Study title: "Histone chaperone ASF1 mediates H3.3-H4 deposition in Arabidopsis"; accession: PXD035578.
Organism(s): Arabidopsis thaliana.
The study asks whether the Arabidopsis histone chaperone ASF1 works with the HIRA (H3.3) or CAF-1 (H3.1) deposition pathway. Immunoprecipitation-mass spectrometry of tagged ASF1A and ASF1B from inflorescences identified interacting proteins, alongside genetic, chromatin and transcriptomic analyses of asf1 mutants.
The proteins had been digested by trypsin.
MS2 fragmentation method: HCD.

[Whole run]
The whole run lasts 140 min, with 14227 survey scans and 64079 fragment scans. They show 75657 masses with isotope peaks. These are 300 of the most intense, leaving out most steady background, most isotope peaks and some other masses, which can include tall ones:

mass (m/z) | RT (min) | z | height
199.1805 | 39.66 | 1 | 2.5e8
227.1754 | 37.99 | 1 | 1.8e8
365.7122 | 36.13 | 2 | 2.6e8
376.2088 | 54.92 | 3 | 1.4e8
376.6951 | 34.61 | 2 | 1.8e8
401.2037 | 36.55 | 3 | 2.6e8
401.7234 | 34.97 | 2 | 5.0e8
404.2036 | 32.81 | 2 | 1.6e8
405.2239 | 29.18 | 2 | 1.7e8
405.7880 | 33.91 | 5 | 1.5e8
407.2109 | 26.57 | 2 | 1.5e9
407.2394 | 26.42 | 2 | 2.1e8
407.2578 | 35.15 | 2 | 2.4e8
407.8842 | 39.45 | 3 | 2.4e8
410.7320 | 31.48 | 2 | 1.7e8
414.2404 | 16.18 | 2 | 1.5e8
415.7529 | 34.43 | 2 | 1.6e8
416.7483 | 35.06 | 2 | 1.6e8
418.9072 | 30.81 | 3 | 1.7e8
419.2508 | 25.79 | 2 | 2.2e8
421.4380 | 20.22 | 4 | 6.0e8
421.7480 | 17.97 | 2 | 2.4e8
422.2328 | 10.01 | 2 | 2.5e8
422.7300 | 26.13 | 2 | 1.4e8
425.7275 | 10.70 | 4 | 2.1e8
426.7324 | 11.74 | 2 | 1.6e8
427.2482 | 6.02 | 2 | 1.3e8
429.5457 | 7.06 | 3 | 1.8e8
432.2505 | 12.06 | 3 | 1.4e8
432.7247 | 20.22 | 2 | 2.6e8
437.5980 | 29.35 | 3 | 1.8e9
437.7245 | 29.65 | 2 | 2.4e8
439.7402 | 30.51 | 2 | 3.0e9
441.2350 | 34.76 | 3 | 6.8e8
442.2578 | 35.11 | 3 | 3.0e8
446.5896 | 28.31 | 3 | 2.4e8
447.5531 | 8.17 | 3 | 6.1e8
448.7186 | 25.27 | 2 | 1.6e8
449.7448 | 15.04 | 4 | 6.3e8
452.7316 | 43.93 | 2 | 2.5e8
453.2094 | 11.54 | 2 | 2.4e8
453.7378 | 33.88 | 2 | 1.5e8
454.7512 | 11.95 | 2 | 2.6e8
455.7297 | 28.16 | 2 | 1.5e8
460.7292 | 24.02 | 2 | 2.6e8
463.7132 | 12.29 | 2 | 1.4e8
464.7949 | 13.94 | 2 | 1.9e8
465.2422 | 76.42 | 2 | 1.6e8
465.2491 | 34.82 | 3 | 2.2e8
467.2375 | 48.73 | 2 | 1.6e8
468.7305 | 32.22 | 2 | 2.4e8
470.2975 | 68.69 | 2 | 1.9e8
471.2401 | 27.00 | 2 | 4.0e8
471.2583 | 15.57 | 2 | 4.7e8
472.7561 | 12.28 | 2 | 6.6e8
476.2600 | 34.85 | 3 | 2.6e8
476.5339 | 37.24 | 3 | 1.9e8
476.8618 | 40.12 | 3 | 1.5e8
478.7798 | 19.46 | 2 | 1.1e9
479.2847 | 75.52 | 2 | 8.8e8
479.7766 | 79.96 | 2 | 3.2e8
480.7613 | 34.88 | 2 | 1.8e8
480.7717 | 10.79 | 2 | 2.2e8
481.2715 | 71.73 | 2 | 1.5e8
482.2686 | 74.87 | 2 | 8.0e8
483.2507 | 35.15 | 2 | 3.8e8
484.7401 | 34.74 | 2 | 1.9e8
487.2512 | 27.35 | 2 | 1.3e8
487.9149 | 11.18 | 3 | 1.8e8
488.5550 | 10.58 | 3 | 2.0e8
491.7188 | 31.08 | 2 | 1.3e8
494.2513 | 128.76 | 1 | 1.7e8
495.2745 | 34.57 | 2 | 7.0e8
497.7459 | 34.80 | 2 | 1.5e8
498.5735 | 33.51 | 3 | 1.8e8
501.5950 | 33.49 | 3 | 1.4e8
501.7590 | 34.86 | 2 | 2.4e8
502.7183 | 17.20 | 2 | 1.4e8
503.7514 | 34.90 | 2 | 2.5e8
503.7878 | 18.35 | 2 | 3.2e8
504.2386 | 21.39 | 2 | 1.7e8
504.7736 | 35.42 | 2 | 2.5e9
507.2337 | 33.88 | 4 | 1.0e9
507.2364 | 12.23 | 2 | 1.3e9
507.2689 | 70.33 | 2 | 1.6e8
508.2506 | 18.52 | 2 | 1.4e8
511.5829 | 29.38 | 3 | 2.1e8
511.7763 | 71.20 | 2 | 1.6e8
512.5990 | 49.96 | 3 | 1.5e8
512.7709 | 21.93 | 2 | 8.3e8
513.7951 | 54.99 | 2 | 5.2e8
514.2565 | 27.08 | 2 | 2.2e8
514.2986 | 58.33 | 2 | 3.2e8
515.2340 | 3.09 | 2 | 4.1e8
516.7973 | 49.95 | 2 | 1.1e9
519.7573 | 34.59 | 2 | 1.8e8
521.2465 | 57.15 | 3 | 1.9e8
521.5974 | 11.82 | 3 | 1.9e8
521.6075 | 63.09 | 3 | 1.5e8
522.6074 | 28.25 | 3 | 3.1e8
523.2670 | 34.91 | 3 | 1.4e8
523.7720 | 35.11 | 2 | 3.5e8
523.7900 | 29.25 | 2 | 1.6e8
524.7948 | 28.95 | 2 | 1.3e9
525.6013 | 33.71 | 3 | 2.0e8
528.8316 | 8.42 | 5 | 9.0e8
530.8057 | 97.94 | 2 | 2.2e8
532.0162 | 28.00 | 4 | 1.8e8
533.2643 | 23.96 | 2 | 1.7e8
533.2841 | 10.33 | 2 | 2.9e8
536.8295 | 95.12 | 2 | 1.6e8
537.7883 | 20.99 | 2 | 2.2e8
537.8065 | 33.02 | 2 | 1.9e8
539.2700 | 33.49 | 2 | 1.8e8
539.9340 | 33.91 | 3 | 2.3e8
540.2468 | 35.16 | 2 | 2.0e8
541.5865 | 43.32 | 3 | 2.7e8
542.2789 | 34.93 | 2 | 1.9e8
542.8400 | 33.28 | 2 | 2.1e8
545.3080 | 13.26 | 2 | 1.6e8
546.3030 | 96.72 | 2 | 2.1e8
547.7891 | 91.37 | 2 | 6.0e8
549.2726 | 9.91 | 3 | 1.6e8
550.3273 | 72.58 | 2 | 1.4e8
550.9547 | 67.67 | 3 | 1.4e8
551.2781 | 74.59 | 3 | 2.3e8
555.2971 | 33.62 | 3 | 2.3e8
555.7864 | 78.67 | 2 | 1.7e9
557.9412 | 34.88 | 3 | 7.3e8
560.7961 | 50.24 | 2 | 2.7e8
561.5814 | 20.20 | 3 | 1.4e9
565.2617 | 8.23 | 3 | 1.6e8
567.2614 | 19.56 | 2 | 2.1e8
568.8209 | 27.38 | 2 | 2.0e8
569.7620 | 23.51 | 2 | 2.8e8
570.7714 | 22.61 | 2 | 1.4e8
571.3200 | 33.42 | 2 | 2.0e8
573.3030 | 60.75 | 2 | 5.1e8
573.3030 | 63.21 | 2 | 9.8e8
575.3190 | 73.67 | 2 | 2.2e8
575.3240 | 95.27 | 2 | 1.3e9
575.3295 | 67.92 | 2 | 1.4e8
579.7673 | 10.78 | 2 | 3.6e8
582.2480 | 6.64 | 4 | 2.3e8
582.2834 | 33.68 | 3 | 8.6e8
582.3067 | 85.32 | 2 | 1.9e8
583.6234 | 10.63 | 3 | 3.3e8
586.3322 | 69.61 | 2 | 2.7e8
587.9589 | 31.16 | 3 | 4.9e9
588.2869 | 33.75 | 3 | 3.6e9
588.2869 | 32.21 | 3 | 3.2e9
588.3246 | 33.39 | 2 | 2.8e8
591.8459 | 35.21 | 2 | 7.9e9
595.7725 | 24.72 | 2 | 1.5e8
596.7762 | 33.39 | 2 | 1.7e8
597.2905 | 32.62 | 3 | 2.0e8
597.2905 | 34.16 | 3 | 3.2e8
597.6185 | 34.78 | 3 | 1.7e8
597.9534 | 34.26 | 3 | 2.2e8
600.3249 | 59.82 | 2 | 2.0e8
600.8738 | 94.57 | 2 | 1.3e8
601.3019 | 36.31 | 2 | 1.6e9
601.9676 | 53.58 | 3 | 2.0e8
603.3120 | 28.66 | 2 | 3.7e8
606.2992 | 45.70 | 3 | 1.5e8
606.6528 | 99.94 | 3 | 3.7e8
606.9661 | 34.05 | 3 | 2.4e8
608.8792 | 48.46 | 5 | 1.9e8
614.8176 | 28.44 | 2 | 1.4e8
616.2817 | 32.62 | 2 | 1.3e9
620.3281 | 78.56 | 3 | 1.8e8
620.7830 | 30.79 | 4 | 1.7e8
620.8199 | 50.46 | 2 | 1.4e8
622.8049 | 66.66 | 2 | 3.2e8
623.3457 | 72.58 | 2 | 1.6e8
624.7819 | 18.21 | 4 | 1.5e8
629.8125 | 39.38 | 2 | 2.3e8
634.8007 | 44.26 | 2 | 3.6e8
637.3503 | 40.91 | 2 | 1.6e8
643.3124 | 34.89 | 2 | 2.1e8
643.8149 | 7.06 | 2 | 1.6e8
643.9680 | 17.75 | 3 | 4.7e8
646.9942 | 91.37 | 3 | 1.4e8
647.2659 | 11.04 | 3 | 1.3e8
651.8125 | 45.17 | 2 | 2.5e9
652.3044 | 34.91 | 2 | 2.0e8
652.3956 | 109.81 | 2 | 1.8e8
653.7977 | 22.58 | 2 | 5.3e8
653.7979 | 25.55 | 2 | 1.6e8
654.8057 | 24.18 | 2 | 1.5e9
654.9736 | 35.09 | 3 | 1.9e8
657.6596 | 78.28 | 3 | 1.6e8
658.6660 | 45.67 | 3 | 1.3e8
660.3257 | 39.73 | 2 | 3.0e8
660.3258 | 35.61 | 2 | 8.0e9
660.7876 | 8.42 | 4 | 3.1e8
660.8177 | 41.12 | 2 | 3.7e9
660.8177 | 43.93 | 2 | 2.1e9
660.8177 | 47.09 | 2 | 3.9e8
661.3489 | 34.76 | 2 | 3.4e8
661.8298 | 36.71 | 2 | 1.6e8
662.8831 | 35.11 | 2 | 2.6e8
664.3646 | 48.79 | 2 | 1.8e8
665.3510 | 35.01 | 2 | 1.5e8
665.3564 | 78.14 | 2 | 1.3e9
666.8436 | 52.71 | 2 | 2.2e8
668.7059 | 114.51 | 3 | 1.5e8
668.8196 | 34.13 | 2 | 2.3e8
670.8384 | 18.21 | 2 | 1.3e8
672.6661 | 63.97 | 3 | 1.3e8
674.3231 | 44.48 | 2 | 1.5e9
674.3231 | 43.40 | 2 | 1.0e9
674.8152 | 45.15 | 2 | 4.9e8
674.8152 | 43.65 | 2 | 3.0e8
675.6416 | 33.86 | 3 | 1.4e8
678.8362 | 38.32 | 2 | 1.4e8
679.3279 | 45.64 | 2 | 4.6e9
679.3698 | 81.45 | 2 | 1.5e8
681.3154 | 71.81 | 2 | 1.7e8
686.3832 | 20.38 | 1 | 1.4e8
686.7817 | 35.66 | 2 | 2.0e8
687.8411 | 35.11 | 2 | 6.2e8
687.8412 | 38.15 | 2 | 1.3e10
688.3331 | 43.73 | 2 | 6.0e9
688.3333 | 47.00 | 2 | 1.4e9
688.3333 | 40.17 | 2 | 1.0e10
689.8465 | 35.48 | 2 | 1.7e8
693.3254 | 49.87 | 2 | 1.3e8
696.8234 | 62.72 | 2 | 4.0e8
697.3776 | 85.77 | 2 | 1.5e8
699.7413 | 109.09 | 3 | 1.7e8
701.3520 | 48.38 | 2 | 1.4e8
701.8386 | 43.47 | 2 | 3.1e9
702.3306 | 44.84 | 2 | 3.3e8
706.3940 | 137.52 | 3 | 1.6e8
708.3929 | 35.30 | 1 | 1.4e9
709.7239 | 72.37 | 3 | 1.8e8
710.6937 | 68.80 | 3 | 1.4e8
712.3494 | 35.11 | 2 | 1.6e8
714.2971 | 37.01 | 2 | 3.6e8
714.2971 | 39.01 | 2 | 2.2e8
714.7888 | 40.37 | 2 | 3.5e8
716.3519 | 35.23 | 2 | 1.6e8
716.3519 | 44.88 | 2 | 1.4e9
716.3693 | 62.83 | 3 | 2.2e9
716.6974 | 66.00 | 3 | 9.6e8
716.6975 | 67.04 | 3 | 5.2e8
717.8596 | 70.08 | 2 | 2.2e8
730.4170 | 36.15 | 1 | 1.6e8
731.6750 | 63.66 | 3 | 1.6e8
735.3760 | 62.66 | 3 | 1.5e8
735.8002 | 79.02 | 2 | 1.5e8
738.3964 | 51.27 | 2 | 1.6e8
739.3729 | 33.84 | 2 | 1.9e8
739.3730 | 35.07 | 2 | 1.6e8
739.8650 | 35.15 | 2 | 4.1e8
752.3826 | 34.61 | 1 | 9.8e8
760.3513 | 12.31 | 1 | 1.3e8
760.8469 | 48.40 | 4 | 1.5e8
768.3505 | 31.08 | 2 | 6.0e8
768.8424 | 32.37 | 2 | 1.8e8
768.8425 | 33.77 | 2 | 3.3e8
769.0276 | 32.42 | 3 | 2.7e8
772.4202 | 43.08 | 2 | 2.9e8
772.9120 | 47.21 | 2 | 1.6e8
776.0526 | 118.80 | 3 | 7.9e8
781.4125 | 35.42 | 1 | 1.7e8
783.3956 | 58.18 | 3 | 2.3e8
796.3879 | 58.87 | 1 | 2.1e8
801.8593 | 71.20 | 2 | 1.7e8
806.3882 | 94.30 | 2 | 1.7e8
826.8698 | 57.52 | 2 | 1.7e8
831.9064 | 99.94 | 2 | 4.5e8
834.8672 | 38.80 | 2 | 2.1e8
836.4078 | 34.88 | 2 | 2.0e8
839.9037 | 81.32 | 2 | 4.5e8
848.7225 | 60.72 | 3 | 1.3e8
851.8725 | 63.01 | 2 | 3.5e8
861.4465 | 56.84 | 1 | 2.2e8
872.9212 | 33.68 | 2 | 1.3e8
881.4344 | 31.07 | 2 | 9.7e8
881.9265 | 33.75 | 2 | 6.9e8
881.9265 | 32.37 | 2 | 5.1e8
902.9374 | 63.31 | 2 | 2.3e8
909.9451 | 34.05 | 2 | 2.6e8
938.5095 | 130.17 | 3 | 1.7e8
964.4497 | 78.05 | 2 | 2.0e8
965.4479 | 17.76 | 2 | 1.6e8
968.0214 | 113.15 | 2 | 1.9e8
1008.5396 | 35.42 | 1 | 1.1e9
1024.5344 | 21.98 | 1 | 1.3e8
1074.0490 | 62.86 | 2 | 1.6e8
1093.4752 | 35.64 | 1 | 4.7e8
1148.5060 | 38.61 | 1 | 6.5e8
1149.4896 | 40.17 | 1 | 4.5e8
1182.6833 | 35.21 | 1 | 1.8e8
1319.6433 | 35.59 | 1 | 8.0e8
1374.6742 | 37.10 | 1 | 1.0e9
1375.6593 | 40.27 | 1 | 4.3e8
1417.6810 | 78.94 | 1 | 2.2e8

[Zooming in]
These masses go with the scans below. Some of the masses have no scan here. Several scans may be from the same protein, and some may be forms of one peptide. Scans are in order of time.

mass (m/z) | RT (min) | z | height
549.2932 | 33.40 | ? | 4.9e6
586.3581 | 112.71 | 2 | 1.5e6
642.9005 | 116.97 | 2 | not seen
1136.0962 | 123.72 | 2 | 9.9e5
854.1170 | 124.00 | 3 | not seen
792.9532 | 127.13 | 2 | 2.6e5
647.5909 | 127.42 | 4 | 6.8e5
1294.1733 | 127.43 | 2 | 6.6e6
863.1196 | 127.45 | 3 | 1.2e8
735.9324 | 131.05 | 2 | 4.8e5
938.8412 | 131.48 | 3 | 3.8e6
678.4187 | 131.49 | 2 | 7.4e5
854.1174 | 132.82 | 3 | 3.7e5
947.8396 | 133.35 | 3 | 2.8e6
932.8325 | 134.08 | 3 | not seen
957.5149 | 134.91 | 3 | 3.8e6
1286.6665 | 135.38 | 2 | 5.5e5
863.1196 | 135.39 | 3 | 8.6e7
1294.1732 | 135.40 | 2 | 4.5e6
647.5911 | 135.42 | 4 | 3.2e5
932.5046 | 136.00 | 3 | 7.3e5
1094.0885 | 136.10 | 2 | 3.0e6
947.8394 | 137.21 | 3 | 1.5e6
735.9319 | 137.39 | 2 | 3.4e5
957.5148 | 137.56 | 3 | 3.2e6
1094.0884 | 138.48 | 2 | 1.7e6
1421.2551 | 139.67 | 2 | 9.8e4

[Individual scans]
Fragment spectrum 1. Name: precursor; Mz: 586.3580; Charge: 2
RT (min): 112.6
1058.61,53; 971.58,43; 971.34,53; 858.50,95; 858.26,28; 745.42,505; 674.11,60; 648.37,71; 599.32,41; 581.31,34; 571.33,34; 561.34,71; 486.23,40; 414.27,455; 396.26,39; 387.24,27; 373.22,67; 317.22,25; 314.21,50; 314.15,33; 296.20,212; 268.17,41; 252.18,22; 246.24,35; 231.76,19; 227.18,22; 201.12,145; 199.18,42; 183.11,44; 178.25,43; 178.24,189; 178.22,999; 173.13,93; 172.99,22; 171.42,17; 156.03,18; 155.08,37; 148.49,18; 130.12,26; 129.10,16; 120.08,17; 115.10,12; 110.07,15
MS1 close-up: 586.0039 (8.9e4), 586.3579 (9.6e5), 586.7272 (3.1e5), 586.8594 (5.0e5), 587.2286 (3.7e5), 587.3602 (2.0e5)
Top candidate: ITVLPSFPGIK (confidence 0.99)
Labelled peaks:
imm(F)	120.08
y1-18	129.10
int(PG)	155.08
int(TV-28)	173.13
int(TV-18)	183.11
int(TV)	201.12
int(PGI)	268.17
b3-18	296.20
b3	314.21
y3	317.22
y7^2	373.22
y4-18	396.26
y4	414.27
int(PSFPG)	486.23
y5	561.34
int(PSFPGI)	599.32
y6	648.37
y7	745.42
y8	858.50
y10	1058.61

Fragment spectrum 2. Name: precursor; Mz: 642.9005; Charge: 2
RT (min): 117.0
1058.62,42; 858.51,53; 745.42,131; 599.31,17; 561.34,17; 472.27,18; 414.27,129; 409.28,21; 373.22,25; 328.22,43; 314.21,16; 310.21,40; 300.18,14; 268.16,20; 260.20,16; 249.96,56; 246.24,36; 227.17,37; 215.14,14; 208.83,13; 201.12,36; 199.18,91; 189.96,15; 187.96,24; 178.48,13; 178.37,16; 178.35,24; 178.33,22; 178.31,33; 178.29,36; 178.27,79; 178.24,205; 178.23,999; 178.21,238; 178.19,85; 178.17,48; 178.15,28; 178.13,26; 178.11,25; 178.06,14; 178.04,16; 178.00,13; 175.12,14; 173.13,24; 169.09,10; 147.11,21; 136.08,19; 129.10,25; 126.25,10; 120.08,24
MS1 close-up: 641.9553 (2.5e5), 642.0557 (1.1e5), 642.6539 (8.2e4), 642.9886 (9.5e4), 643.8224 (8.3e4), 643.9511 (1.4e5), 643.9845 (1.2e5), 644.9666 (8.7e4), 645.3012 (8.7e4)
Compared with scan 1, this peptide measures about 113.09 Da heavier. Shared peaks include scan 1's y4, y5, y7, y7^2, y8 and y10.
Top candidate: LITVLPSFPGIK (confidence 0.99)
Labelled peaks:
imm(F)	120.08
y1-18	129.10
y1	147.11
a2	199.18
b2	227.17
y2	260.20
int(PGI)	268.16
b3-18	310.21
int(ITV)	314.21
b3	328.22
y7^2	373.22
b4-18	409.28
y4	414.27
y5	561.34
y7	745.42
y8	858.51
y10	1058.62

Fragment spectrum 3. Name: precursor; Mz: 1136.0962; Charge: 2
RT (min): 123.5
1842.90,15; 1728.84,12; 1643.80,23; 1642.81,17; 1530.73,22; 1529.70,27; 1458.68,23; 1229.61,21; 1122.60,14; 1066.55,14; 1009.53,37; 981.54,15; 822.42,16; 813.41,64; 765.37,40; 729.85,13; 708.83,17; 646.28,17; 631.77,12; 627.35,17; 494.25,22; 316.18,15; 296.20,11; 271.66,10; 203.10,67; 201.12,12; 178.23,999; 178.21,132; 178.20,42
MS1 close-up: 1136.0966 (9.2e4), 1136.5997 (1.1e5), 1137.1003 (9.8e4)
Top candidate: ILREDGEPVGYNDALITVLPS (confidence 0.99)
Labelled peaks:
y2	203.10
y3	316.18
b5	627.35
int(PVGYND)	646.28
b13^2	729.85
b14^2	765.37
b7	813.41
a9	981.54
b9	1009.53
b10	1066.55
b11	1229.61
b13	1458.68
b15	1642.81
b15 M+1	1643.80

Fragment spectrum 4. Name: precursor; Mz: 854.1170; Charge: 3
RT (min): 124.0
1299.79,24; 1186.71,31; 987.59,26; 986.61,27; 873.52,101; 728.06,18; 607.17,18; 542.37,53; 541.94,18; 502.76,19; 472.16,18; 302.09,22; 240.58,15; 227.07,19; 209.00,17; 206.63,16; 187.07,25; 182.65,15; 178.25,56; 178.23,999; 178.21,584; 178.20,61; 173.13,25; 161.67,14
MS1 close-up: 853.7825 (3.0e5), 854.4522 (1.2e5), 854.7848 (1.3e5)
Top candidate: EDGEPVGYNDALITVLPSFPGIKK picked at isotope +1 (confidence 0.45) or EDGEPVGYNDALISILPSFPGIKK picked at isotope +1 (confidence 0.45)
Labelled peaks, taking the likeliest candidate:
b2-18	227.07
b3	302.09
y5	542.37
y8	873.52
y9	986.61
y11	1186.71
y12	1299.79

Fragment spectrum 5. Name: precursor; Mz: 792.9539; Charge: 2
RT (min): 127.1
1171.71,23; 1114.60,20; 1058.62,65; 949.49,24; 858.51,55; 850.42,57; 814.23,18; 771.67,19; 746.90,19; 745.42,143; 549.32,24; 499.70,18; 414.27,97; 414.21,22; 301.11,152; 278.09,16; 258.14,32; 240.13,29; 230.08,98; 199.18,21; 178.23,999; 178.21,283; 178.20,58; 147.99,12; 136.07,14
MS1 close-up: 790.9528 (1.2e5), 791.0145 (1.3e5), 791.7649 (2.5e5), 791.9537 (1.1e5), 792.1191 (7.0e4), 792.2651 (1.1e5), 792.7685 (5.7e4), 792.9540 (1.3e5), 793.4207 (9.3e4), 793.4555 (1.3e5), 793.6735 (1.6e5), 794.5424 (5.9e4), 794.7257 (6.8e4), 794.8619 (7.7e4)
Relative to scan 2, this peptide measures about 300.11 Da heavier. Shared peaks include that scan's y4, y7, y8 and y10.
Top candidate: NDALITVLPSFPGIK (confidence 0.99)
Labelled peaks:
b2	230.08
b3	301.11
y4	414.27
y7	745.42
y8	858.51
y10	1058.62
y11	1171.71

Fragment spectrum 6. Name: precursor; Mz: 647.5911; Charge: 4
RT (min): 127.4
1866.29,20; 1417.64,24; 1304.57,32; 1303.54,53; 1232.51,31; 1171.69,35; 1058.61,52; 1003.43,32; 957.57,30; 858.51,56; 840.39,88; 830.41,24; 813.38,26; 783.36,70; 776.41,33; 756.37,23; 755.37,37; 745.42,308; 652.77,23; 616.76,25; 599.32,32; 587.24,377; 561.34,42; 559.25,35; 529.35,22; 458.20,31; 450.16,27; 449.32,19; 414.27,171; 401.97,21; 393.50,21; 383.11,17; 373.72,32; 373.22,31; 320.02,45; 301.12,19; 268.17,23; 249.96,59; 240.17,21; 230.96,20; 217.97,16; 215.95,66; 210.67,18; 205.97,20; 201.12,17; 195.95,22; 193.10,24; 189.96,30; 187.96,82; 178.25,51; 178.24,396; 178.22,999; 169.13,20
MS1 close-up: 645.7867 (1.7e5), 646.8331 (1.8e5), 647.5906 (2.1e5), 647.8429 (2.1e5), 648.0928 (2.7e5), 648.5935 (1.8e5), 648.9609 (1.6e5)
Compared with scan 5, this peptide measures about 1002.44 Da heavier. The peaks in common include scan 5's y4, y7, y8, y10 and y11. Shifted by that mass: scan 5's b2 to 1232.51 (b11 here), b3 to 1303.54 (b12 here).
Top candidate: REDGEPVGYNDALITVLPSFPGIK (confidence 0.99)
Labelled peaks:
int(PGI)	268.17
int(NDA)	301.12
y7^2	373.22
y4	414.27
int(GYND)	450.16
b4	458.20
b10^2	559.25
y5	561.34
b5	587.24
int(PSFPGI)	599.32
b11^2	616.76
y7	745.42
b14-18^2	756.37
b7	783.36
b8	840.39
y8	858.51
y9	957.57
b9	1003.43
y10	1058.61
y11	1171.69
b11	1232.51
b12	1303.54

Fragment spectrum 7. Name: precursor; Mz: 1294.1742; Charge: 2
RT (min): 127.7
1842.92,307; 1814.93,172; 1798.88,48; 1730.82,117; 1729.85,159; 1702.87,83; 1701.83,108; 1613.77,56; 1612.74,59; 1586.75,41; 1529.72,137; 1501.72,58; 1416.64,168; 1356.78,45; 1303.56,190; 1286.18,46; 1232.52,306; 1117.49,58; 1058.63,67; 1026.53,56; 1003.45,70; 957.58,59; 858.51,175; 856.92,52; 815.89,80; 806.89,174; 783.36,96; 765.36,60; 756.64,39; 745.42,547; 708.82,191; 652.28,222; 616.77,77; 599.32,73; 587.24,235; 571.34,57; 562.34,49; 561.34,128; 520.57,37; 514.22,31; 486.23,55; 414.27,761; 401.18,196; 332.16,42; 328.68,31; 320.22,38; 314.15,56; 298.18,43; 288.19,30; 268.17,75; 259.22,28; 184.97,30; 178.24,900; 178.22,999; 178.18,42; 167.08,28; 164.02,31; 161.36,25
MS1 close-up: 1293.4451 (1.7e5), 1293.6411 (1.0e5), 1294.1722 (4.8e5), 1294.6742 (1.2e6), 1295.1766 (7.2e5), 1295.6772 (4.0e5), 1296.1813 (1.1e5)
The same neutral mass as scan 6, in a different charge state and at about the same time. Recurring here: that scan's b11, b12, y4, y5, y7, y8, y9 and y10.
Top candidate: REDGEPVGYNDALITVLPSFPGIK (confidence 0.99)
Labelled peaks:
int(PGI)	268.17
int(LPS)	298.18
int(PSF-18)	314.15
int(PSF)	332.16
b3	401.18
y4	414.27
int(PSFPG)	486.23
y5	561.34
b5	587.24
int(PSFPGI)	599.32
b12^2	652.28
b13^2	708.82
y7	745.42
b14^2	765.36
b7	783.36
b15-18^2	806.89
b15^2	815.89
b16-17^2	856.92
y8	858.51
y9	957.58
b9	1003.45
y10	1058.63
b10	1117.49
b11	1232.52
b12	1303.56
b13	1416.64
b14	1529.72
b15-18	1612.74
b16	1729.85
a17	1814.93
b17	1842.92

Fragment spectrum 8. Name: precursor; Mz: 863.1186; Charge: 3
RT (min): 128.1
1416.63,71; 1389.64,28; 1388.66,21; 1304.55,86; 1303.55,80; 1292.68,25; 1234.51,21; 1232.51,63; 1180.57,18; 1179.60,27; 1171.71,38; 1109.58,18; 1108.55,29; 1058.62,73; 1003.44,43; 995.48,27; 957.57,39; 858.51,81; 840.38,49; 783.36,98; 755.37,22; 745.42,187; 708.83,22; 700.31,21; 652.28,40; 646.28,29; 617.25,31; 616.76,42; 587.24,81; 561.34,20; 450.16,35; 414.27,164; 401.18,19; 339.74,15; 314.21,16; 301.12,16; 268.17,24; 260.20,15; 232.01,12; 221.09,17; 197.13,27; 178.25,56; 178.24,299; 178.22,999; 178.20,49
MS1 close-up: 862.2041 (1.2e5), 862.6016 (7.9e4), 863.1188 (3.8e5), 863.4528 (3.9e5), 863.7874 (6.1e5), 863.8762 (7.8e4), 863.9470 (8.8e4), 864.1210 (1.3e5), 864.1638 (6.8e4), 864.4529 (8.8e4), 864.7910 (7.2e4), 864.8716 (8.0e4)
The same neutral mass as scan 7, at another charge and at about the same time. The peaks in common include that scan's b13, b13^2, y4, y5, y7, y8, y9 and y10.
Top candidate: REDGEPVGYNDALITVLPSFPGIK (confidence 0.99)
Labelled peaks:
b4-17^2	221.09
y2	260.20
int(PGI)	268.17
int(NDA)	301.12
int(ITV)	314.21
b3	401.18
y4	414.27
int(GYND)	450.16
y5	561.34
b5	587.24
b11^2	616.76
int(PVGYND)	646.28
b12^2	652.28
b13-17^2	700.31
b13^2	708.83
y7	745.42
a7	755.37
b7	783.36
b8	840.38
y8	858.51
y9	957.57
b9	1003.44
y10	1058.62
y11	1171.71
b11	1232.51
b12	1303.55
b12 M+1	1304.55
b13	1416.63

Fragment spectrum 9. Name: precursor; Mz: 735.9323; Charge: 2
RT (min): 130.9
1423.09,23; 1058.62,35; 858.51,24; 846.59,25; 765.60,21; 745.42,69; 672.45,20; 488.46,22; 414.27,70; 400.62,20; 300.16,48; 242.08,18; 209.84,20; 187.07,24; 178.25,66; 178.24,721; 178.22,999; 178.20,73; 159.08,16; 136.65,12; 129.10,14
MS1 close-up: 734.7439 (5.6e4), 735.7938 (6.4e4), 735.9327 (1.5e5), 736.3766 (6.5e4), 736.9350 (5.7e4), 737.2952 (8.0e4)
Against scan 5, this peptide measures about 114.04 Da lighter. The peaks in common include that scan's y4, y7, y8 and y10. Shifted by that mass: that scan's b3 to 187.07 (b2 here).
Top candidate: DALITVLPSFPGIK (confidence 0.90)
Labelled peaks:
y1-18	129.10
a2	159.08
b2	187.07
b3	300.16
y4	414.27
y7	745.42
y8	858.51
y10	1058.62

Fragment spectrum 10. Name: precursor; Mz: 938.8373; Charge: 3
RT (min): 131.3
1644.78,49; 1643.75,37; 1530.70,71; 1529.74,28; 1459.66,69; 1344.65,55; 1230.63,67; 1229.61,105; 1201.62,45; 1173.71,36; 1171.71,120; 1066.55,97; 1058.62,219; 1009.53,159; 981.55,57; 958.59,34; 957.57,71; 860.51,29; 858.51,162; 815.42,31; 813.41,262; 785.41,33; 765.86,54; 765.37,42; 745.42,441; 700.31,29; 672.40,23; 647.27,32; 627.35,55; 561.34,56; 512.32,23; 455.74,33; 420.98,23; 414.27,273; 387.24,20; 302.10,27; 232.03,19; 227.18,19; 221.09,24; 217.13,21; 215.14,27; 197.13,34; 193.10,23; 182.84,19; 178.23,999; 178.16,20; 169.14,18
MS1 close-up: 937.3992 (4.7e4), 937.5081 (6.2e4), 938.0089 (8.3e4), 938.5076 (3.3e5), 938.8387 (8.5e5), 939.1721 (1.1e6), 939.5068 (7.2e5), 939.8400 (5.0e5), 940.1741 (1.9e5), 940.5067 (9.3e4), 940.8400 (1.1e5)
Against scan 6, the neutral mass is about 227.15 Da heavier. Recurring here: scan 6's y4, y5, y7, y8, y9, y10 and y11. Moved by the same mass: that scan's b11 to 1459.66 (b13 here), b12 to 1530.70 (b14 here).
Top candidate: ILREDGEPVGYN(+0.98)DALITVLPSFPGIK (confidence 0.99)
Labelled peaks:
int(PV-28)	169.14
int(GY-28)	193.10
int(PV)	197.13
int(IT)	215.14
int(GY)	221.09
b2	227.18
int(EDG)	302.10
y4	414.27
b8^2	455.74
b4	512.32
y5	561.34
b5	627.35
int(PVGYN(+0.98)D)	647.27
y7	745.42
b14^2	765.86
b7	813.41
y8	858.51
y9	957.57
b9	1009.53
y10	1058.62
b10	1066.55
y11	1171.71
a11	1201.62
b11	1229.61
b12	1344.65
b13	1459.66
b14	1530.70

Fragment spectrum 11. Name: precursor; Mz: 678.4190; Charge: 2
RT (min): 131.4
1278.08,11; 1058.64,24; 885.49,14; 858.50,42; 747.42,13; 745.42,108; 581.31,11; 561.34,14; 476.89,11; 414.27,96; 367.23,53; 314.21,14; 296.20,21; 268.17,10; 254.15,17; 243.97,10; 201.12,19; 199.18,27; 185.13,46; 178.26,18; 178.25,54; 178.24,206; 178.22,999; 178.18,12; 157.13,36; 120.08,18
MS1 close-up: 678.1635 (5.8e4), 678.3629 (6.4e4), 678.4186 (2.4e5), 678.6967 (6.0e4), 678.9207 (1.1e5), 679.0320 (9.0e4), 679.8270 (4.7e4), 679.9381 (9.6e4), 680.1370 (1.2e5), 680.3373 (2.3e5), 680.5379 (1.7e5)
Against scan 2, the neutral mass is about 71.04 Da heavier. The peaks in common include that scan's y4, y5, y7, y8 and y10.
Top candidate: ALITVLPSFPGIK (confidence 0.99)
Labelled peaks:
imm(F)	120.08
a2	157.13
b2	185.13
int(PGI)	268.17
int(ITV-18)	296.20
int(ITV)	314.21
y4	414.27
y5	561.34
y7	745.42
y8	858.50
y10	1058.64

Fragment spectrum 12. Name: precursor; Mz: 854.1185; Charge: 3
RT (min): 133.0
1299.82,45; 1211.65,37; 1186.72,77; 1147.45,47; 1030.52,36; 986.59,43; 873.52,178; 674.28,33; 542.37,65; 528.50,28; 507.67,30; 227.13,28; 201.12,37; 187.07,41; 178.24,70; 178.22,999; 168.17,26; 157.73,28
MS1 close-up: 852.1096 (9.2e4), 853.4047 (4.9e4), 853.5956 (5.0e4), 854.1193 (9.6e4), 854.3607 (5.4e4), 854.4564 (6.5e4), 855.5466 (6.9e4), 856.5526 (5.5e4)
Top candidate: EDGEPVGYNDALITVLPSFPGIKK picked at isotope +1 (confidence 0.45) or EDGEPVGYNDALISILPSFPGIKK picked at isotope +1 (confidence 0.45)
Labelled peaks, taking the likeliest candidate:
y5	542.37
y8	873.52
b11	1147.45
y11	1186.72

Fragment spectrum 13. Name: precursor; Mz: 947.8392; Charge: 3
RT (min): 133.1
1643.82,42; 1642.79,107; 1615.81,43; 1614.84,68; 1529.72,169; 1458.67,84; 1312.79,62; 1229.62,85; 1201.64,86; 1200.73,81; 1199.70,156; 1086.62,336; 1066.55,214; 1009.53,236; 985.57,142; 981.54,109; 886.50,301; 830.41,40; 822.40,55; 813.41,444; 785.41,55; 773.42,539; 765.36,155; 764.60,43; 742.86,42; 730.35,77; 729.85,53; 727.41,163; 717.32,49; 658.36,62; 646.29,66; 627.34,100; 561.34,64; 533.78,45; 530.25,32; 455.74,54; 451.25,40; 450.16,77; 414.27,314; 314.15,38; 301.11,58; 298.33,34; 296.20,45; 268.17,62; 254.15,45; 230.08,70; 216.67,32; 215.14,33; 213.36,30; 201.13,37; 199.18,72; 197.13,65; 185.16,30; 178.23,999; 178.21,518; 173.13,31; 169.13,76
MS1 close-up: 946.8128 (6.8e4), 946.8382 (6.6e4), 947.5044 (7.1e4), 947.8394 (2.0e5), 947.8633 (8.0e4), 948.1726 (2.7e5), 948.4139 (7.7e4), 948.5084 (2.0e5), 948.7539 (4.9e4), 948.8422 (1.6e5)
Against scan 10, this peptide measures about 27.01 Da heavier. Shared peaks include scan 10's b7, b8^2, b9, b10, b11, y4 and y5.
Top candidate: ILREDGEPVGYNDALITVLPS(+27.99)FPGIK (confidence 0.90)
Labelled peaks:
int(PV-28)	169.13
int(TV-28)	173.13
int(PV)	197.13
a2	199.18
int(TV)	201.13
int(IT)	215.14
int(ND)	230.08
int(PVG)	254.15
int(PGI)	268.17
int(NDA)	301.11
y4	414.27
int(GYND)	450.16
b8^2	455.74
b10^2	533.78
y5	561.34
int(PVGYND)	646.29
y6-18	658.36
b13^2	729.85
b13^2 M+1	730.35
b14^2	765.36
y7	773.42
b7	813.41
y8	886.50
a9	981.54
y9	985.57
b9	1009.53
b10	1066.55
y10	1086.62
y11	1199.70
b11	1229.62
y12	1312.79
b13	1458.67
b14	1529.72
b15	1642.79

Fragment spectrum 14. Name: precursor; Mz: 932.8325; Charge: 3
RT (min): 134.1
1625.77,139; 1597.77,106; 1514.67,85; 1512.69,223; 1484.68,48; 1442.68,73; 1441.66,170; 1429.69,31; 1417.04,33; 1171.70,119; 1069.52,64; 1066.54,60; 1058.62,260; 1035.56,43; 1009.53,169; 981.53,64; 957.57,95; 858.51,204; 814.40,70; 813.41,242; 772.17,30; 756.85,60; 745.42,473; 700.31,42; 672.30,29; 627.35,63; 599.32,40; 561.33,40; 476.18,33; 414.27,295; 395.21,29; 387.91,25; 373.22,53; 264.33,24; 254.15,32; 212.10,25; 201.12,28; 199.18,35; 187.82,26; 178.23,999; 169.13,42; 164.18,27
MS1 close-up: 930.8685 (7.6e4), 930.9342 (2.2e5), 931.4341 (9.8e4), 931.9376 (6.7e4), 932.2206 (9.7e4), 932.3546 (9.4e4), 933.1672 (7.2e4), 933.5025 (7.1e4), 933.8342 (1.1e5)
Against scan 10, the neutral mass is about 18.01 Da lighter. The peaks in common include scan 10's b10, y4, y5, y7, y8, y9, y10 and y11. Moved by the same mass, divided by the ion's charge: that scan's b13 to 1441.66, b14 to 1512.69, b14^2 to 756.85.
Top candidate: ILREDGEPVGYN(-17.03)DALITVLPSFPGIK (confidence 0.70)
Labelled peaks:
a2	199.18
int(TV)	201.12
int(PVG)	254.15
y7^2	373.22
y4	414.27
y5	561.33
int(PSFPGI)	599.32
b5	627.35
y7	745.42
b14^2	756.85
b7	813.41
y8	858.51
y9	957.57
a9	981.53
b9	1009.53
y10	1058.62
b10	1066.54
y11	1171.70
b13	1441.66
b14	1512.69
b15	1625.77

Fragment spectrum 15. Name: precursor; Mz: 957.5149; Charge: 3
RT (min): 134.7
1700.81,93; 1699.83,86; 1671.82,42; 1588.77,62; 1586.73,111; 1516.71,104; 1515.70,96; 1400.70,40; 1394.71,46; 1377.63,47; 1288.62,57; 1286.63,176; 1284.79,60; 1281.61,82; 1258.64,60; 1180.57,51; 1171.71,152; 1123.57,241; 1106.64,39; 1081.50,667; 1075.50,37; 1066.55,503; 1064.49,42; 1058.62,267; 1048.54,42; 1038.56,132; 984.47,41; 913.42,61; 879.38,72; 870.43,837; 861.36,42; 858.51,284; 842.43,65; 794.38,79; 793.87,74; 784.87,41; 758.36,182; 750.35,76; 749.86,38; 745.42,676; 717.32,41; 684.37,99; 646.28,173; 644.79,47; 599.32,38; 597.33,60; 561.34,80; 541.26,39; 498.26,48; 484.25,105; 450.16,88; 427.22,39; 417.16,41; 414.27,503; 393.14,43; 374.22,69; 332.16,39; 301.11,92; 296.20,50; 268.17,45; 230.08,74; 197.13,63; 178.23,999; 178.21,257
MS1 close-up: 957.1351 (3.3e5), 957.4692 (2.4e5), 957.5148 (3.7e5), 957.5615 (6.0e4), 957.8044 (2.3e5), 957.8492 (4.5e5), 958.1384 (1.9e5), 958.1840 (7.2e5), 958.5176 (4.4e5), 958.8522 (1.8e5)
Top candidate: (+57.02)-ILREDGEPVGYNDALITVLPSFPGIK (confidence 0.45) or ILRE(+57.02)DGEPVGYNDALITVLPSFPGIK (confidence 0.10) or ILREDGE(+57.02)PVGYNDALITVLPSFPGIK (confidence 0.10) or ILRED(+57.02)GEPVGYNDALITVLPSFPGIK (confidence 0.05)
Labelled peaks, taking the likeliest candidate:
int(PV)	197.13
int(ND)	230.08
int(PGI)	268.17
int(NDA)	301.11
int(PSF)	332.16
int(YND)	393.14
y4	414.27
int(GYND)	450.16
b8^2	484.25
y5	561.34
int(PSFPGI)	599.32
int(PVGYND)	646.28
b5	684.37
y7	745.42
b13^2	758.36
b14-18^2	784.87
b14^2	793.87
b14^2 M+1	794.38
a7	842.43
y8	858.51
b7	870.43
a9	1038.56
b9-18	1048.54
y10	1058.62
b9	1066.55
b10	1123.57
y11	1171.71
a11	1258.64
y12	1284.79
b11	1286.63
b12	1400.70
b13	1515.70
b13 M+1	1516.71
b14	1586.73
b15	1699.83

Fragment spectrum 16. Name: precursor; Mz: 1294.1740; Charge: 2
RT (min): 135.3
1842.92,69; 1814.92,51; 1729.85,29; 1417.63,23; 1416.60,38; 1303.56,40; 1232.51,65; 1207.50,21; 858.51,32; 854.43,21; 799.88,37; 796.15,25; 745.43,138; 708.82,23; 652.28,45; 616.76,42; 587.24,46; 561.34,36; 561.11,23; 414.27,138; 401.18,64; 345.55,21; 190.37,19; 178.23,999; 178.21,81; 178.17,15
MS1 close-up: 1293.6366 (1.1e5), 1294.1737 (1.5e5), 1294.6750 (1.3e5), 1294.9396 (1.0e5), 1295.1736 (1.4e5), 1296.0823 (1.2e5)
Same precursor as scan 7, but 8 min later. Shared peaks include scan 7's b12^2, b13^2, b16, b17, y4, y5, y7 and y8.
Top candidate: REDGEPVGYNDALITVLPSFPGIK (confidence 0.90)
Labelled peaks:
b3	401.18
y4	414.27
y5	561.34
b5	587.24
b12^2	652.28
b13^2	708.82
y7	745.43
y8	858.51
b11	1232.51
b12	1303.56
b16	1729.85
b17	1842.92

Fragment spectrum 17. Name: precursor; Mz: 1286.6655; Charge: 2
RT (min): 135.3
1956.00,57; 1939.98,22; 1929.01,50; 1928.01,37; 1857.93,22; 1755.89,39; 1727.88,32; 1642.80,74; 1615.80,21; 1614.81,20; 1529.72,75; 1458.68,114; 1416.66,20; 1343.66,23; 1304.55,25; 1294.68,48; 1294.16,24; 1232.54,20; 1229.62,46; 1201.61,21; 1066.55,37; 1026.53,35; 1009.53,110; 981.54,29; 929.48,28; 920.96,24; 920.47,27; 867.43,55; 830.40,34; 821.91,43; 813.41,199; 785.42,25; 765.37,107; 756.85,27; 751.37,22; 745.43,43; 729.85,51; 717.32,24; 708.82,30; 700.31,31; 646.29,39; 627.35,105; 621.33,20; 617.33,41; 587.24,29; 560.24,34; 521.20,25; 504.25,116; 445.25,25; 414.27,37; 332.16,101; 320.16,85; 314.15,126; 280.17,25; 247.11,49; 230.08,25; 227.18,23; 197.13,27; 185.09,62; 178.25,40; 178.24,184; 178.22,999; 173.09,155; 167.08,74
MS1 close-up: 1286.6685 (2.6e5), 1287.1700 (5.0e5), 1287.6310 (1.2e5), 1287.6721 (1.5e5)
Against scan 3, the neutral mass is about 301.14 Da heavier. Shared peaks include scan 3's b7, b9, b10, b11, b13, b13^2, b14^2 and b15. Shifted by that mass: that scan's y2 to 504.25 (y5 here), y3 to 617.33 (y6 here).
Top candidate: ILREDGEPVGYNDALITVLPSFPG (confidence 0.99)
Labelled peaks:
y2	173.09
b2	227.18
int(PSF-18)	314.15
y3	320.16
int(PSF)	332.16
int(LPSF)	445.25
y5	504.25
y6	617.33
b5	627.35
int(PVGYND)	646.29
b13^2	729.85
b14-17^2	756.85
b14^2	765.37
a7	785.42
b7	813.41
b15^2	821.91
a9	981.54
b9	1009.53
b19-17^2	1026.53
b10	1066.55
b11	1229.62
b12	1343.66
b13	1458.68
b14	1529.72
a15	1614.81
b15	1642.80
b16	1755.89
a18	1928.01
a18 M+1	1929.01
b18	1956.00

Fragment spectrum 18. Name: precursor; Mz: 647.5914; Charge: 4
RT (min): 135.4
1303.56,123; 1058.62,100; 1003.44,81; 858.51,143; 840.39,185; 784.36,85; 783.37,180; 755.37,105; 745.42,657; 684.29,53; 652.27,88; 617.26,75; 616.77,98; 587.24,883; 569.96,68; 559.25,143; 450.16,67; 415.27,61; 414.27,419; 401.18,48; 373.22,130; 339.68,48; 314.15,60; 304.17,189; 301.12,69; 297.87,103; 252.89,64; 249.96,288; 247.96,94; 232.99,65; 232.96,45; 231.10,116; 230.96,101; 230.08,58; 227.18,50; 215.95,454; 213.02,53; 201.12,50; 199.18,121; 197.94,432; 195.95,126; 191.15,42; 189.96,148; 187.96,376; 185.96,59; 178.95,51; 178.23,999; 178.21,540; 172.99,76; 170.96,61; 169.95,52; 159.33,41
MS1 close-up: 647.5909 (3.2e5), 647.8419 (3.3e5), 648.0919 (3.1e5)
The same precursor as scan 6, but 8 min later. The peaks in common include that scan's b10^2, b11^2, b12, y4, y7, y7^2, y8 and y10.
Top candidate: REDGEPVGYNDALITVLPSFPGIK (confidence 0.99)
Labelled peaks:
int(NDA)	301.12
y7^2	373.22
b3	401.18
y4	414.27
int(GYND)	450.16
b10^2	559.25
b5	587.24
b11^2	616.77
b12^2	652.27
b6	684.29
y7	745.42
a7	755.37
b7	783.37
b8	840.39
y8	858.51
b9	1003.44
y10	1058.62
b12	1303.56

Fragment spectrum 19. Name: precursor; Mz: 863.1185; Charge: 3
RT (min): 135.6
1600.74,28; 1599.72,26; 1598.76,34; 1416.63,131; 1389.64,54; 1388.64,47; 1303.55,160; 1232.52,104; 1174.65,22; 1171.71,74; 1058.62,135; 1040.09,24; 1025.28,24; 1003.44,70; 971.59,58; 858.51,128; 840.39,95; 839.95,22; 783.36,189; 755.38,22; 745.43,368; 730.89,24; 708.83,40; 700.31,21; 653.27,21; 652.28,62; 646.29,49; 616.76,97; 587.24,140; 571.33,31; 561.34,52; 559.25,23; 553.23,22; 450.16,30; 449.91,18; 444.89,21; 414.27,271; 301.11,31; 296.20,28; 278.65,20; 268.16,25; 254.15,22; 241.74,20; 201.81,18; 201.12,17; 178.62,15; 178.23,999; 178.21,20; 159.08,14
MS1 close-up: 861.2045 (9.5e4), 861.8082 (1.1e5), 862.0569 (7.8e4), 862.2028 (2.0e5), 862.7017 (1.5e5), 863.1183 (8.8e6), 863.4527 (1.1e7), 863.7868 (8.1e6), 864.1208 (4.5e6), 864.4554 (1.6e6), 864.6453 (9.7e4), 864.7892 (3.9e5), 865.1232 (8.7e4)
The same neutral mass as scan 7, at another charge, but 8 min later. Recurring here: that scan's b12^2, b13, b13^2, y4, y5, y7, y8 and y10.
Top candidate: REDGEPVGYNDALITVLPSFPGIK (confidence 0.99)
Labelled peaks:
int(TV)	201.12
int(PVG)	254.15
int(PGI)	268.16
int(NDA)	301.11
y4	414.27
int(GYND)	450.16
b10^2	559.25
y5	561.34
b5	587.24
b11^2	616.76
int(PVGYND)	646.29
b12^2	652.28
b13-17^2	700.31
b13^2	708.83
y7	745.43
b7	783.36
b8	840.39
y8	858.51
b9	1003.44
y10	1058.62
y11	1171.71
b11	1232.52
b12	1303.55
a13	1388.64
a13 M+1	1389.64
b13	1416.63

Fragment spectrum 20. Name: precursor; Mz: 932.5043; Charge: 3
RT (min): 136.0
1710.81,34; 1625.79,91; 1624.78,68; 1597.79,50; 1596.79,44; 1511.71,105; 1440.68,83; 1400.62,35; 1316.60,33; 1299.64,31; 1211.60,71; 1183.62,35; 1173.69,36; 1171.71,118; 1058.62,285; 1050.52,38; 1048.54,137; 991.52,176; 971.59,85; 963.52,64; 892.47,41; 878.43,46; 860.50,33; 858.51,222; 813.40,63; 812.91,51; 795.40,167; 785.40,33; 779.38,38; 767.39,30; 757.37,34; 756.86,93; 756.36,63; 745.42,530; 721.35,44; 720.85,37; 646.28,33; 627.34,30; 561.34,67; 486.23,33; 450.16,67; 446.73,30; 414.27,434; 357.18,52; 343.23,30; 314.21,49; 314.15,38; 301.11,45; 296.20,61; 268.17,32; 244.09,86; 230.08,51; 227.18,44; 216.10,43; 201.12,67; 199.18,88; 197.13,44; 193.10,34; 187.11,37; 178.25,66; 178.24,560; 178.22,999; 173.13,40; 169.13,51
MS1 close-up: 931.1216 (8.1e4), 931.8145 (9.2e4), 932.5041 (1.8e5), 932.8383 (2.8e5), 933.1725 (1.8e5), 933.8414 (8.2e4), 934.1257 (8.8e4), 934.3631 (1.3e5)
Compared with scan 10, this peptide measures about 19.00 Da lighter. The peaks in common include scan 10's b2, b5, y4, y5, y7, y8, y10 and y11. Moved by the same mass, divided by the ion's charge: scan 10's b13 to 1440.68, b14 to 1511.71, b14^2 to 756.36.
Top candidate: ILREDGE(-18.01)PVGYNDALITVLPSFPGIK (confidence 0.65) or ILRED(-18.01)GEPVGYNDALITVLPSFPGIK (confidence 0.15) or ILRE(-18.01)DGEPVGYNDALITVLPSFPGIK (confidence 0.05)
Labelled peaks, taking the likeliest candidate:
int(PV-28)	169.13
int(TV-28)	173.13
int(PV)	197.13
a2	199.18
int(TV)	201.12
b2	227.18
int(ND)	230.08
int(PGI)	268.17
int(ITV-18)	296.20
int(NDA)	301.11
int(ITV)	314.21
y4	414.27
b8^2	446.73
int(GYND)	450.16
y5	561.34
b5	627.34
int(PVGYND)	646.28
b13^2	720.85
b13^2 M+1	721.35
y7	745.42
b14^2	756.36
b14^2 M+1	756.86
b7	795.40
b15^2	812.91
b15^2 M+1	813.40
y8	858.51
a9	963.52
b9	991.52
b10	1048.54
y10	1058.62
y11	1171.71
a11	1183.62
b11	1211.60
b13	1440.68
b14	1511.71
b15	1624.78
b15 M+1	1625.79

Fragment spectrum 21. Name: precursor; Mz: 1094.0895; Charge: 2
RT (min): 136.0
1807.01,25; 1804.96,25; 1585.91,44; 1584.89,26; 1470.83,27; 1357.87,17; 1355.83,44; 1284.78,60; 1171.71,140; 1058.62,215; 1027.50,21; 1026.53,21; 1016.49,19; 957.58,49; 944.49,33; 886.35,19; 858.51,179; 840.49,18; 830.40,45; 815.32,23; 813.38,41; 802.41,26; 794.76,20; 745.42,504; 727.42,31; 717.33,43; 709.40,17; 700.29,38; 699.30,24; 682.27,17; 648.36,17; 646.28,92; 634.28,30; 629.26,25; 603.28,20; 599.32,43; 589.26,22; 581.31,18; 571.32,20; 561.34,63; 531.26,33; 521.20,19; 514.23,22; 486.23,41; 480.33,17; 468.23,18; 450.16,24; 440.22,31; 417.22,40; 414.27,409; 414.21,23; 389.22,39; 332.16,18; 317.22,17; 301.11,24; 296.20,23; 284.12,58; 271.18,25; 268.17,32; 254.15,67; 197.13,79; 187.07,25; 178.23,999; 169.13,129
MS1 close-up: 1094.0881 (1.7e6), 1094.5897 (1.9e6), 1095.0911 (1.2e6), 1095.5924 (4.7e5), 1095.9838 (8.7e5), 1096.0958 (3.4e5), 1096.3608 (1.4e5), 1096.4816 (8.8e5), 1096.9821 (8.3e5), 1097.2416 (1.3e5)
Against scan 16, the neutral mass is about 400.17 Da lighter. Shared peaks include that scan's y4, y5, y7 and y8. Shifted by that mass: scan 16's b5 to 187.07 (b2 here).
Top candidate: GEPVGYNDALITVLPSFPGIK (confidence 0.99)
Labelled peaks:
int(PV-28)	169.13
b2	187.07
int(PV)	197.13
int(PVG)	254.15
int(PGI)	268.17
b3	284.12
int(NDA)	301.11
y3	317.22
int(PSF)	332.16
y4	414.27
int(PVGY)	417.22
b5	440.22
int(GYND)	450.16
int(PSFPG)	486.23
int(PVGYN)	531.26
y5	561.34
int(PSFPGI)	599.32
b6	603.28
int(PVGYND)	646.28
y6	648.36
b7-18	699.30
b7-17	700.29
b7	717.33
y7-18	727.42
y7	745.42
b8-17	815.32
y8-18	840.49
y8	858.51
b9-17	886.35
y9	957.58
b10	1016.49
y10	1058.62
y11	1171.71
y12	1284.78
y13	1355.83
y14	1470.83
y15	1584.89
y15 M+1	1585.91
y17	1804.96

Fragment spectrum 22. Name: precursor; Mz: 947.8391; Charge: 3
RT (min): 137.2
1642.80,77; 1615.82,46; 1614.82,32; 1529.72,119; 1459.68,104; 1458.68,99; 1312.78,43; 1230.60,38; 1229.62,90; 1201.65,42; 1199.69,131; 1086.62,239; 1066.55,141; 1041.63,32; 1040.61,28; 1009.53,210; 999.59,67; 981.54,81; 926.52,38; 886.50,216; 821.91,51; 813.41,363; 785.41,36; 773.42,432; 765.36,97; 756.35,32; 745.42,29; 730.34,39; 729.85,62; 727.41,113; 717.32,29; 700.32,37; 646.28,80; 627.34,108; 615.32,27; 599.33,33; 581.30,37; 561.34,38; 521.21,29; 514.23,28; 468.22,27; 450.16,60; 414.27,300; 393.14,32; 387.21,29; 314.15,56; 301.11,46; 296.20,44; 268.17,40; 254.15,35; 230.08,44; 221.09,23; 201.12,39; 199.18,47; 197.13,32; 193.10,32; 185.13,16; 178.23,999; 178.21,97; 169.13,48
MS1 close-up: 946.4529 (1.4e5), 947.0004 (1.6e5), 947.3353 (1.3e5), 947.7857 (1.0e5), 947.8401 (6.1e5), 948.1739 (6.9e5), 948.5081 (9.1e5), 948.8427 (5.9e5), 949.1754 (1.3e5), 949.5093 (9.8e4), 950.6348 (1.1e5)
Same precursor as scan 13, but 4 min later. Recurring here: scan 13's b15, y4, y5, y7, y8, y10, y11 and y12.
Top candidate: ILREDGEPVGYNDALITVLPS(+27.99)FPGIK (confidence 0.85)
Labelled peaks:
int(PV-28)	169.13
int(AL)	185.13
int(GY-28)	193.10
int(PV)	197.13
a2	199.18
int(TV)	201.12
int(GY)	221.09
int(ND)	230.08
int(PVG)	254.15
int(PGI)	268.17
int(NDA)	301.11
y7^2	387.21
int(YND)	393.14
y4	414.27
int(GYND)	450.16
int(PS(+27.99)FPG)	514.23
y5	561.34
b11^2	615.32
b5	627.34
int(PVGYND)	646.28
b13^2	729.85
b14-18^2	756.35
b14^2	765.36
y7	773.42
a7	785.41
b7	813.41
b15^2	821.91
y8	886.50
a9	981.54
b9	1009.53
b10	1066.55
y10	1086.62
y11	1199.69
b11	1229.62
y12	1312.78
b13	1458.68
b13 M+1	1459.68
b14	1529.72
a15	1614.82
a15 M+1	1615.82
b15	1642.80

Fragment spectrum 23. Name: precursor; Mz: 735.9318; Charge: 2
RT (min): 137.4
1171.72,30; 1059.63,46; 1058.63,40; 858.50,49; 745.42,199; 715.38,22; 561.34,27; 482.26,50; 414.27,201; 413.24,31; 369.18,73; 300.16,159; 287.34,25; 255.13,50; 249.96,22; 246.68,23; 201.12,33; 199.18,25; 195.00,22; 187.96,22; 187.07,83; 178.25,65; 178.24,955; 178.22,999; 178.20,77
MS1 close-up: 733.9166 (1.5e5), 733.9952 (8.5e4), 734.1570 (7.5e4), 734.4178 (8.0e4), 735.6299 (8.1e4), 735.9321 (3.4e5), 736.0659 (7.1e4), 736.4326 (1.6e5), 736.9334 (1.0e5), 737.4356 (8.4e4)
Same precursor as scan 9, but 6 min later. The peaks in common include that scan's b2, b3, y4, y7, y8 and y10.
Top candidate: DALITVLPSFPGIK (confidence 0.99)
Labelled peaks:
b2	187.07
b3	300.16
b4	413.24
y4	414.27
y5	561.34
y7	745.42
y8	858.50
y10	1058.63
y10 M+1	1059.63
y11	1171.72

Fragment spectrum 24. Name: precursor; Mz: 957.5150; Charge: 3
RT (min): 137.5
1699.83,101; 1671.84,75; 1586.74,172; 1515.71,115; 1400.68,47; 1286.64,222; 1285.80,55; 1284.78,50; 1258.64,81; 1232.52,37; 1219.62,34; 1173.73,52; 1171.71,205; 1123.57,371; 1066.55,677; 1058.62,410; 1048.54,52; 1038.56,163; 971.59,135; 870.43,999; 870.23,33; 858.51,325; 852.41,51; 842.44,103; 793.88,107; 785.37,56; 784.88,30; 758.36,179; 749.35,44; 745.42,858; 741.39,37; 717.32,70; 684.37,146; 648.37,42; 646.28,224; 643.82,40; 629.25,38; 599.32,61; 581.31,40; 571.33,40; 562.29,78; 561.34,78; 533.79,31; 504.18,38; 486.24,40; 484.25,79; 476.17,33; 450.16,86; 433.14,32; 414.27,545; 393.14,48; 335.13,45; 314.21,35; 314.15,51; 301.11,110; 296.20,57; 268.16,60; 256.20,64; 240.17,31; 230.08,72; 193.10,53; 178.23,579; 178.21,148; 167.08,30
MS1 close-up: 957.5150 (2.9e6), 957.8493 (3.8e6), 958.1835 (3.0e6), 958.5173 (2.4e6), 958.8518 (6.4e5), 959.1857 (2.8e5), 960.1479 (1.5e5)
Against scan 10, the neutral mass is about 56.03 Da heavier. Recurring here: scan 10's y4, y5, y7, y8, y10 and y11. Shifted by that mass, divided by the ion's charge: that scan's b12 to 1400.68, b13 to 1515.71, b14 to 1586.74, b14^2 to 793.88.
Top candidate: (+57.02)-ILREDGEPVGYNDALITVLPSFPGIK (confidence 0.60)
Labelled peaks:
int(ND)	230.08
a2	256.20
int(PGI)	268.16
int(ITV-18)	296.20
int(NDA)	301.11
int(ITV)	314.21
int(GYN)	335.13
int(YND)	393.14
y4	414.27
int(GYND)	450.16
b8^2	484.25
b9^2	533.79
y5	561.34
b10^2	562.29
int(PSFPGI)	599.32
b11^2	643.82
int(PVGYND)	646.28
y6	648.37
b5	684.37
b6	741.39
y7	745.42
b13-18^2	749.35
b13^2	758.36
b14-18^2	784.88
b14-17^2	785.37
b14^2	793.88
a7	842.44
b7-18	852.41
y8	858.51
b7	870.43
a9	1038.56
b9-18	1048.54
y10	1058.62
b9	1066.55
b10	1123.57
y11	1171.71
a11	1258.64
y12	1284.78
b11	1286.64
b12	1400.68
b13	1515.71
b14	1586.74
a15	1671.84
b15	1699.83

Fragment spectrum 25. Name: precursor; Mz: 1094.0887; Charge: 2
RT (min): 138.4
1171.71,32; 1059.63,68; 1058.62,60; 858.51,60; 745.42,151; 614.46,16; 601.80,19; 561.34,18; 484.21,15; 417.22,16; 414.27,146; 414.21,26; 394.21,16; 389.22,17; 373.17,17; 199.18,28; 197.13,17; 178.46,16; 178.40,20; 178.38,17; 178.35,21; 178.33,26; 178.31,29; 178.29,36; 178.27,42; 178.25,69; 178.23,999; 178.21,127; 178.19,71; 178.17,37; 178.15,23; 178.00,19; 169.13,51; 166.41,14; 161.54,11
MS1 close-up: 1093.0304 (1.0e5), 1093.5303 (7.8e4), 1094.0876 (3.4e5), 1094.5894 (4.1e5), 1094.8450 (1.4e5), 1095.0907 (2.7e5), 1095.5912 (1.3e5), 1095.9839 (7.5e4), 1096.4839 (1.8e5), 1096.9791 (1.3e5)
Same precursor as scan 21, but 2 min later. The peaks in common include scan 21's y4, y5, y7, y8, y10 and y11.
Top candidate: GEPVGYNDALITVLPSFPGIK (confidence 0.90)
Labelled peaks:
y4	414.27
y5	561.34
y7	745.42
y8	858.51
y10	1058.62
y11	1171.71

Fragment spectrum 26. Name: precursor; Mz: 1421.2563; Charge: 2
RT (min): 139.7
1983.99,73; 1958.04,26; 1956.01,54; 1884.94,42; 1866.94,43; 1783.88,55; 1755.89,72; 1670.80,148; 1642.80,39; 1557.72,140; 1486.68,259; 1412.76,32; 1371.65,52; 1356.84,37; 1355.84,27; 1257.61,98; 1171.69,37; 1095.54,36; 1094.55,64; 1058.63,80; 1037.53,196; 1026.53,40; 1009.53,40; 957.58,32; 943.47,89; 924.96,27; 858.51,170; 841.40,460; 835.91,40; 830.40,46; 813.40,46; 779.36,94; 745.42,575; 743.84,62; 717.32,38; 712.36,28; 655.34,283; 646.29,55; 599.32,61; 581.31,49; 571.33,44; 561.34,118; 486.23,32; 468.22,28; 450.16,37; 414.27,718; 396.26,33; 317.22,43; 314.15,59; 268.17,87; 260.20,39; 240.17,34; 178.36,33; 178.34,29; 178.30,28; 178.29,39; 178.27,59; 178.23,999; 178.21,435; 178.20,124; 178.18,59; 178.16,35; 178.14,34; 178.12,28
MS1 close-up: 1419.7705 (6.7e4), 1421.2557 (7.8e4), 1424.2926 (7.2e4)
Relative to scan 10, this peptide measures about 27.01 Da heavier. The peaks in common include that scan's y4, y5, y7, y8, y9 and y10. Moved by the same mass, divided by the ion's charge: scan 10's b12 to 1371.65, b13 to 1486.68, b14 to 1557.72, b14^2 to 779.36.
Top candidate: (+27.99)-ILREDGEPVGYNDALITVLPSFPGIK (confidence 0.55)
Labelled peaks:
y2	260.20
int(PGI)	268.17
y3	317.22
y4-18	396.26
y4	414.27
int(GYND)	450.16
int(PSFPG)	486.23
y5	561.34
int(PSFPGI)	599.32
int(PVGYND)	646.29
b5	655.34
b6	712.36
b13^2	743.84
y7	745.42
b14^2	779.36
b15^2	835.91
b7	841.40
y8	858.51
y9	957.58
a9	1009.53
b9	1037.53
y10	1058.63
b10	1094.55
b11	1257.61
y13	1355.84
y13 M+1	1356.84
b12	1371.65
b13	1486.68
b14	1557.72
a15	1642.80
b15	1670.80
a16	1755.89
b16	1783.88
b17	1884.94
a18	1956.01
b18	1983.99

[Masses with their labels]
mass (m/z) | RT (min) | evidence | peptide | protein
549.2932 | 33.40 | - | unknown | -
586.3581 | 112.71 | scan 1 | ITVLPSFPGIK | BLP1
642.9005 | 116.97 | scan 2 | LITVLPSFPGIK | BLP1
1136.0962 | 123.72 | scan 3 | ILREDGEPVGYNDALITVLPS | BLP1
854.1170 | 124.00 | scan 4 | EDGEPVGYNDALITVLPSFPGIKK picked at isotope +1 (only a guess) | BLP1, if the peptide is right
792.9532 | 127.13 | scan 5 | NDALITVLPSFPGIK | BLP1
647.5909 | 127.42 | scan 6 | REDGEPVGYNDALITVLPSFPGIK | BLP1
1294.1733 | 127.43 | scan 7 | REDGEPVGYNDALITVLPSFPGIK | BLP1
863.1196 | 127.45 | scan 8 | REDGEPVGYNDALITVLPSFPGIK | BLP1
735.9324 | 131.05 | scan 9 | DALITVLPSFPGIK | BLP1
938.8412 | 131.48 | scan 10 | ILREDGEPVGYN(+0.98)DALITVLPSFPGIK | BLP1
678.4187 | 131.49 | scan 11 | ALITVLPSFPGIK | BLP1
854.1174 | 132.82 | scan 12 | EDGEPVGYNDALITVLPSFPGIKK picked at isotope +1 (only a guess) | BLP1, if the peptide is right
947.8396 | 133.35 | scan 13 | ILREDGEPVGYNDALITVLPS(+27.99)FPGIK | BLP1
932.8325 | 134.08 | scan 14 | ILREDGEPVGYN(-17.03)DALITVLPSFPGIK (uncertain) | BLP1, if the peptide is right
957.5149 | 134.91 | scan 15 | (+57.02)-ILREDGEPVGYNDALITVLPSFPGIK (only a guess) | BLP1, if the peptide is right
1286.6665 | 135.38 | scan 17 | ILREDGEPVGYNDALITVLPSFPG | BLP1
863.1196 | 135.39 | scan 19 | REDGEPVGYNDALITVLPSFPGIK | BLP1
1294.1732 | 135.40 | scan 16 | REDGEPVGYNDALITVLPSFPGIK | BLP1
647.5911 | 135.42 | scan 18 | REDGEPVGYNDALITVLPSFPGIK | BLP1
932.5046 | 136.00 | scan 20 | ILREDGE(-18.01)PVGYNDALITVLPSFPGIK (site uncertain) | BLP1
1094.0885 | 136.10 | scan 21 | GEPVGYNDALITVLPSFPGIK | BLP1
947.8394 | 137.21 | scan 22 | ILREDGEPVGYNDALITVLPS(+27.99)FPGIK | BLP1
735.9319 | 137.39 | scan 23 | DALITVLPSFPGIK | BLP1
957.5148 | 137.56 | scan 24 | (+57.02)-ILREDGEPVGYNDALITVLPSFPGIK (uncertain) | BLP1, if the peptide is right
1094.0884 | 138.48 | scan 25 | GEPVGYNDALITVLPSFPGIK | BLP1
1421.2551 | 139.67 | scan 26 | (+27.99)-ILREDGEPVGYNDALITVLPSFPGIK (uncertain) | BLP1, if the peptide is right

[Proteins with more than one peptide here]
- Scans 1, 2, 3, 5, 6, 7, 8, 9, 10, 11, 13, 16, 17, 18, 19, 20, 21, 22, 23 and 25: 10 peptides of Is a member of the PF|00364 Biotin-requiring enzymes family (BLP1, Q8VZ68). These scans cover residues 246-271 of its 274 residues. Scans 4, 12, 14, 15, 24 and 26 may belong here too.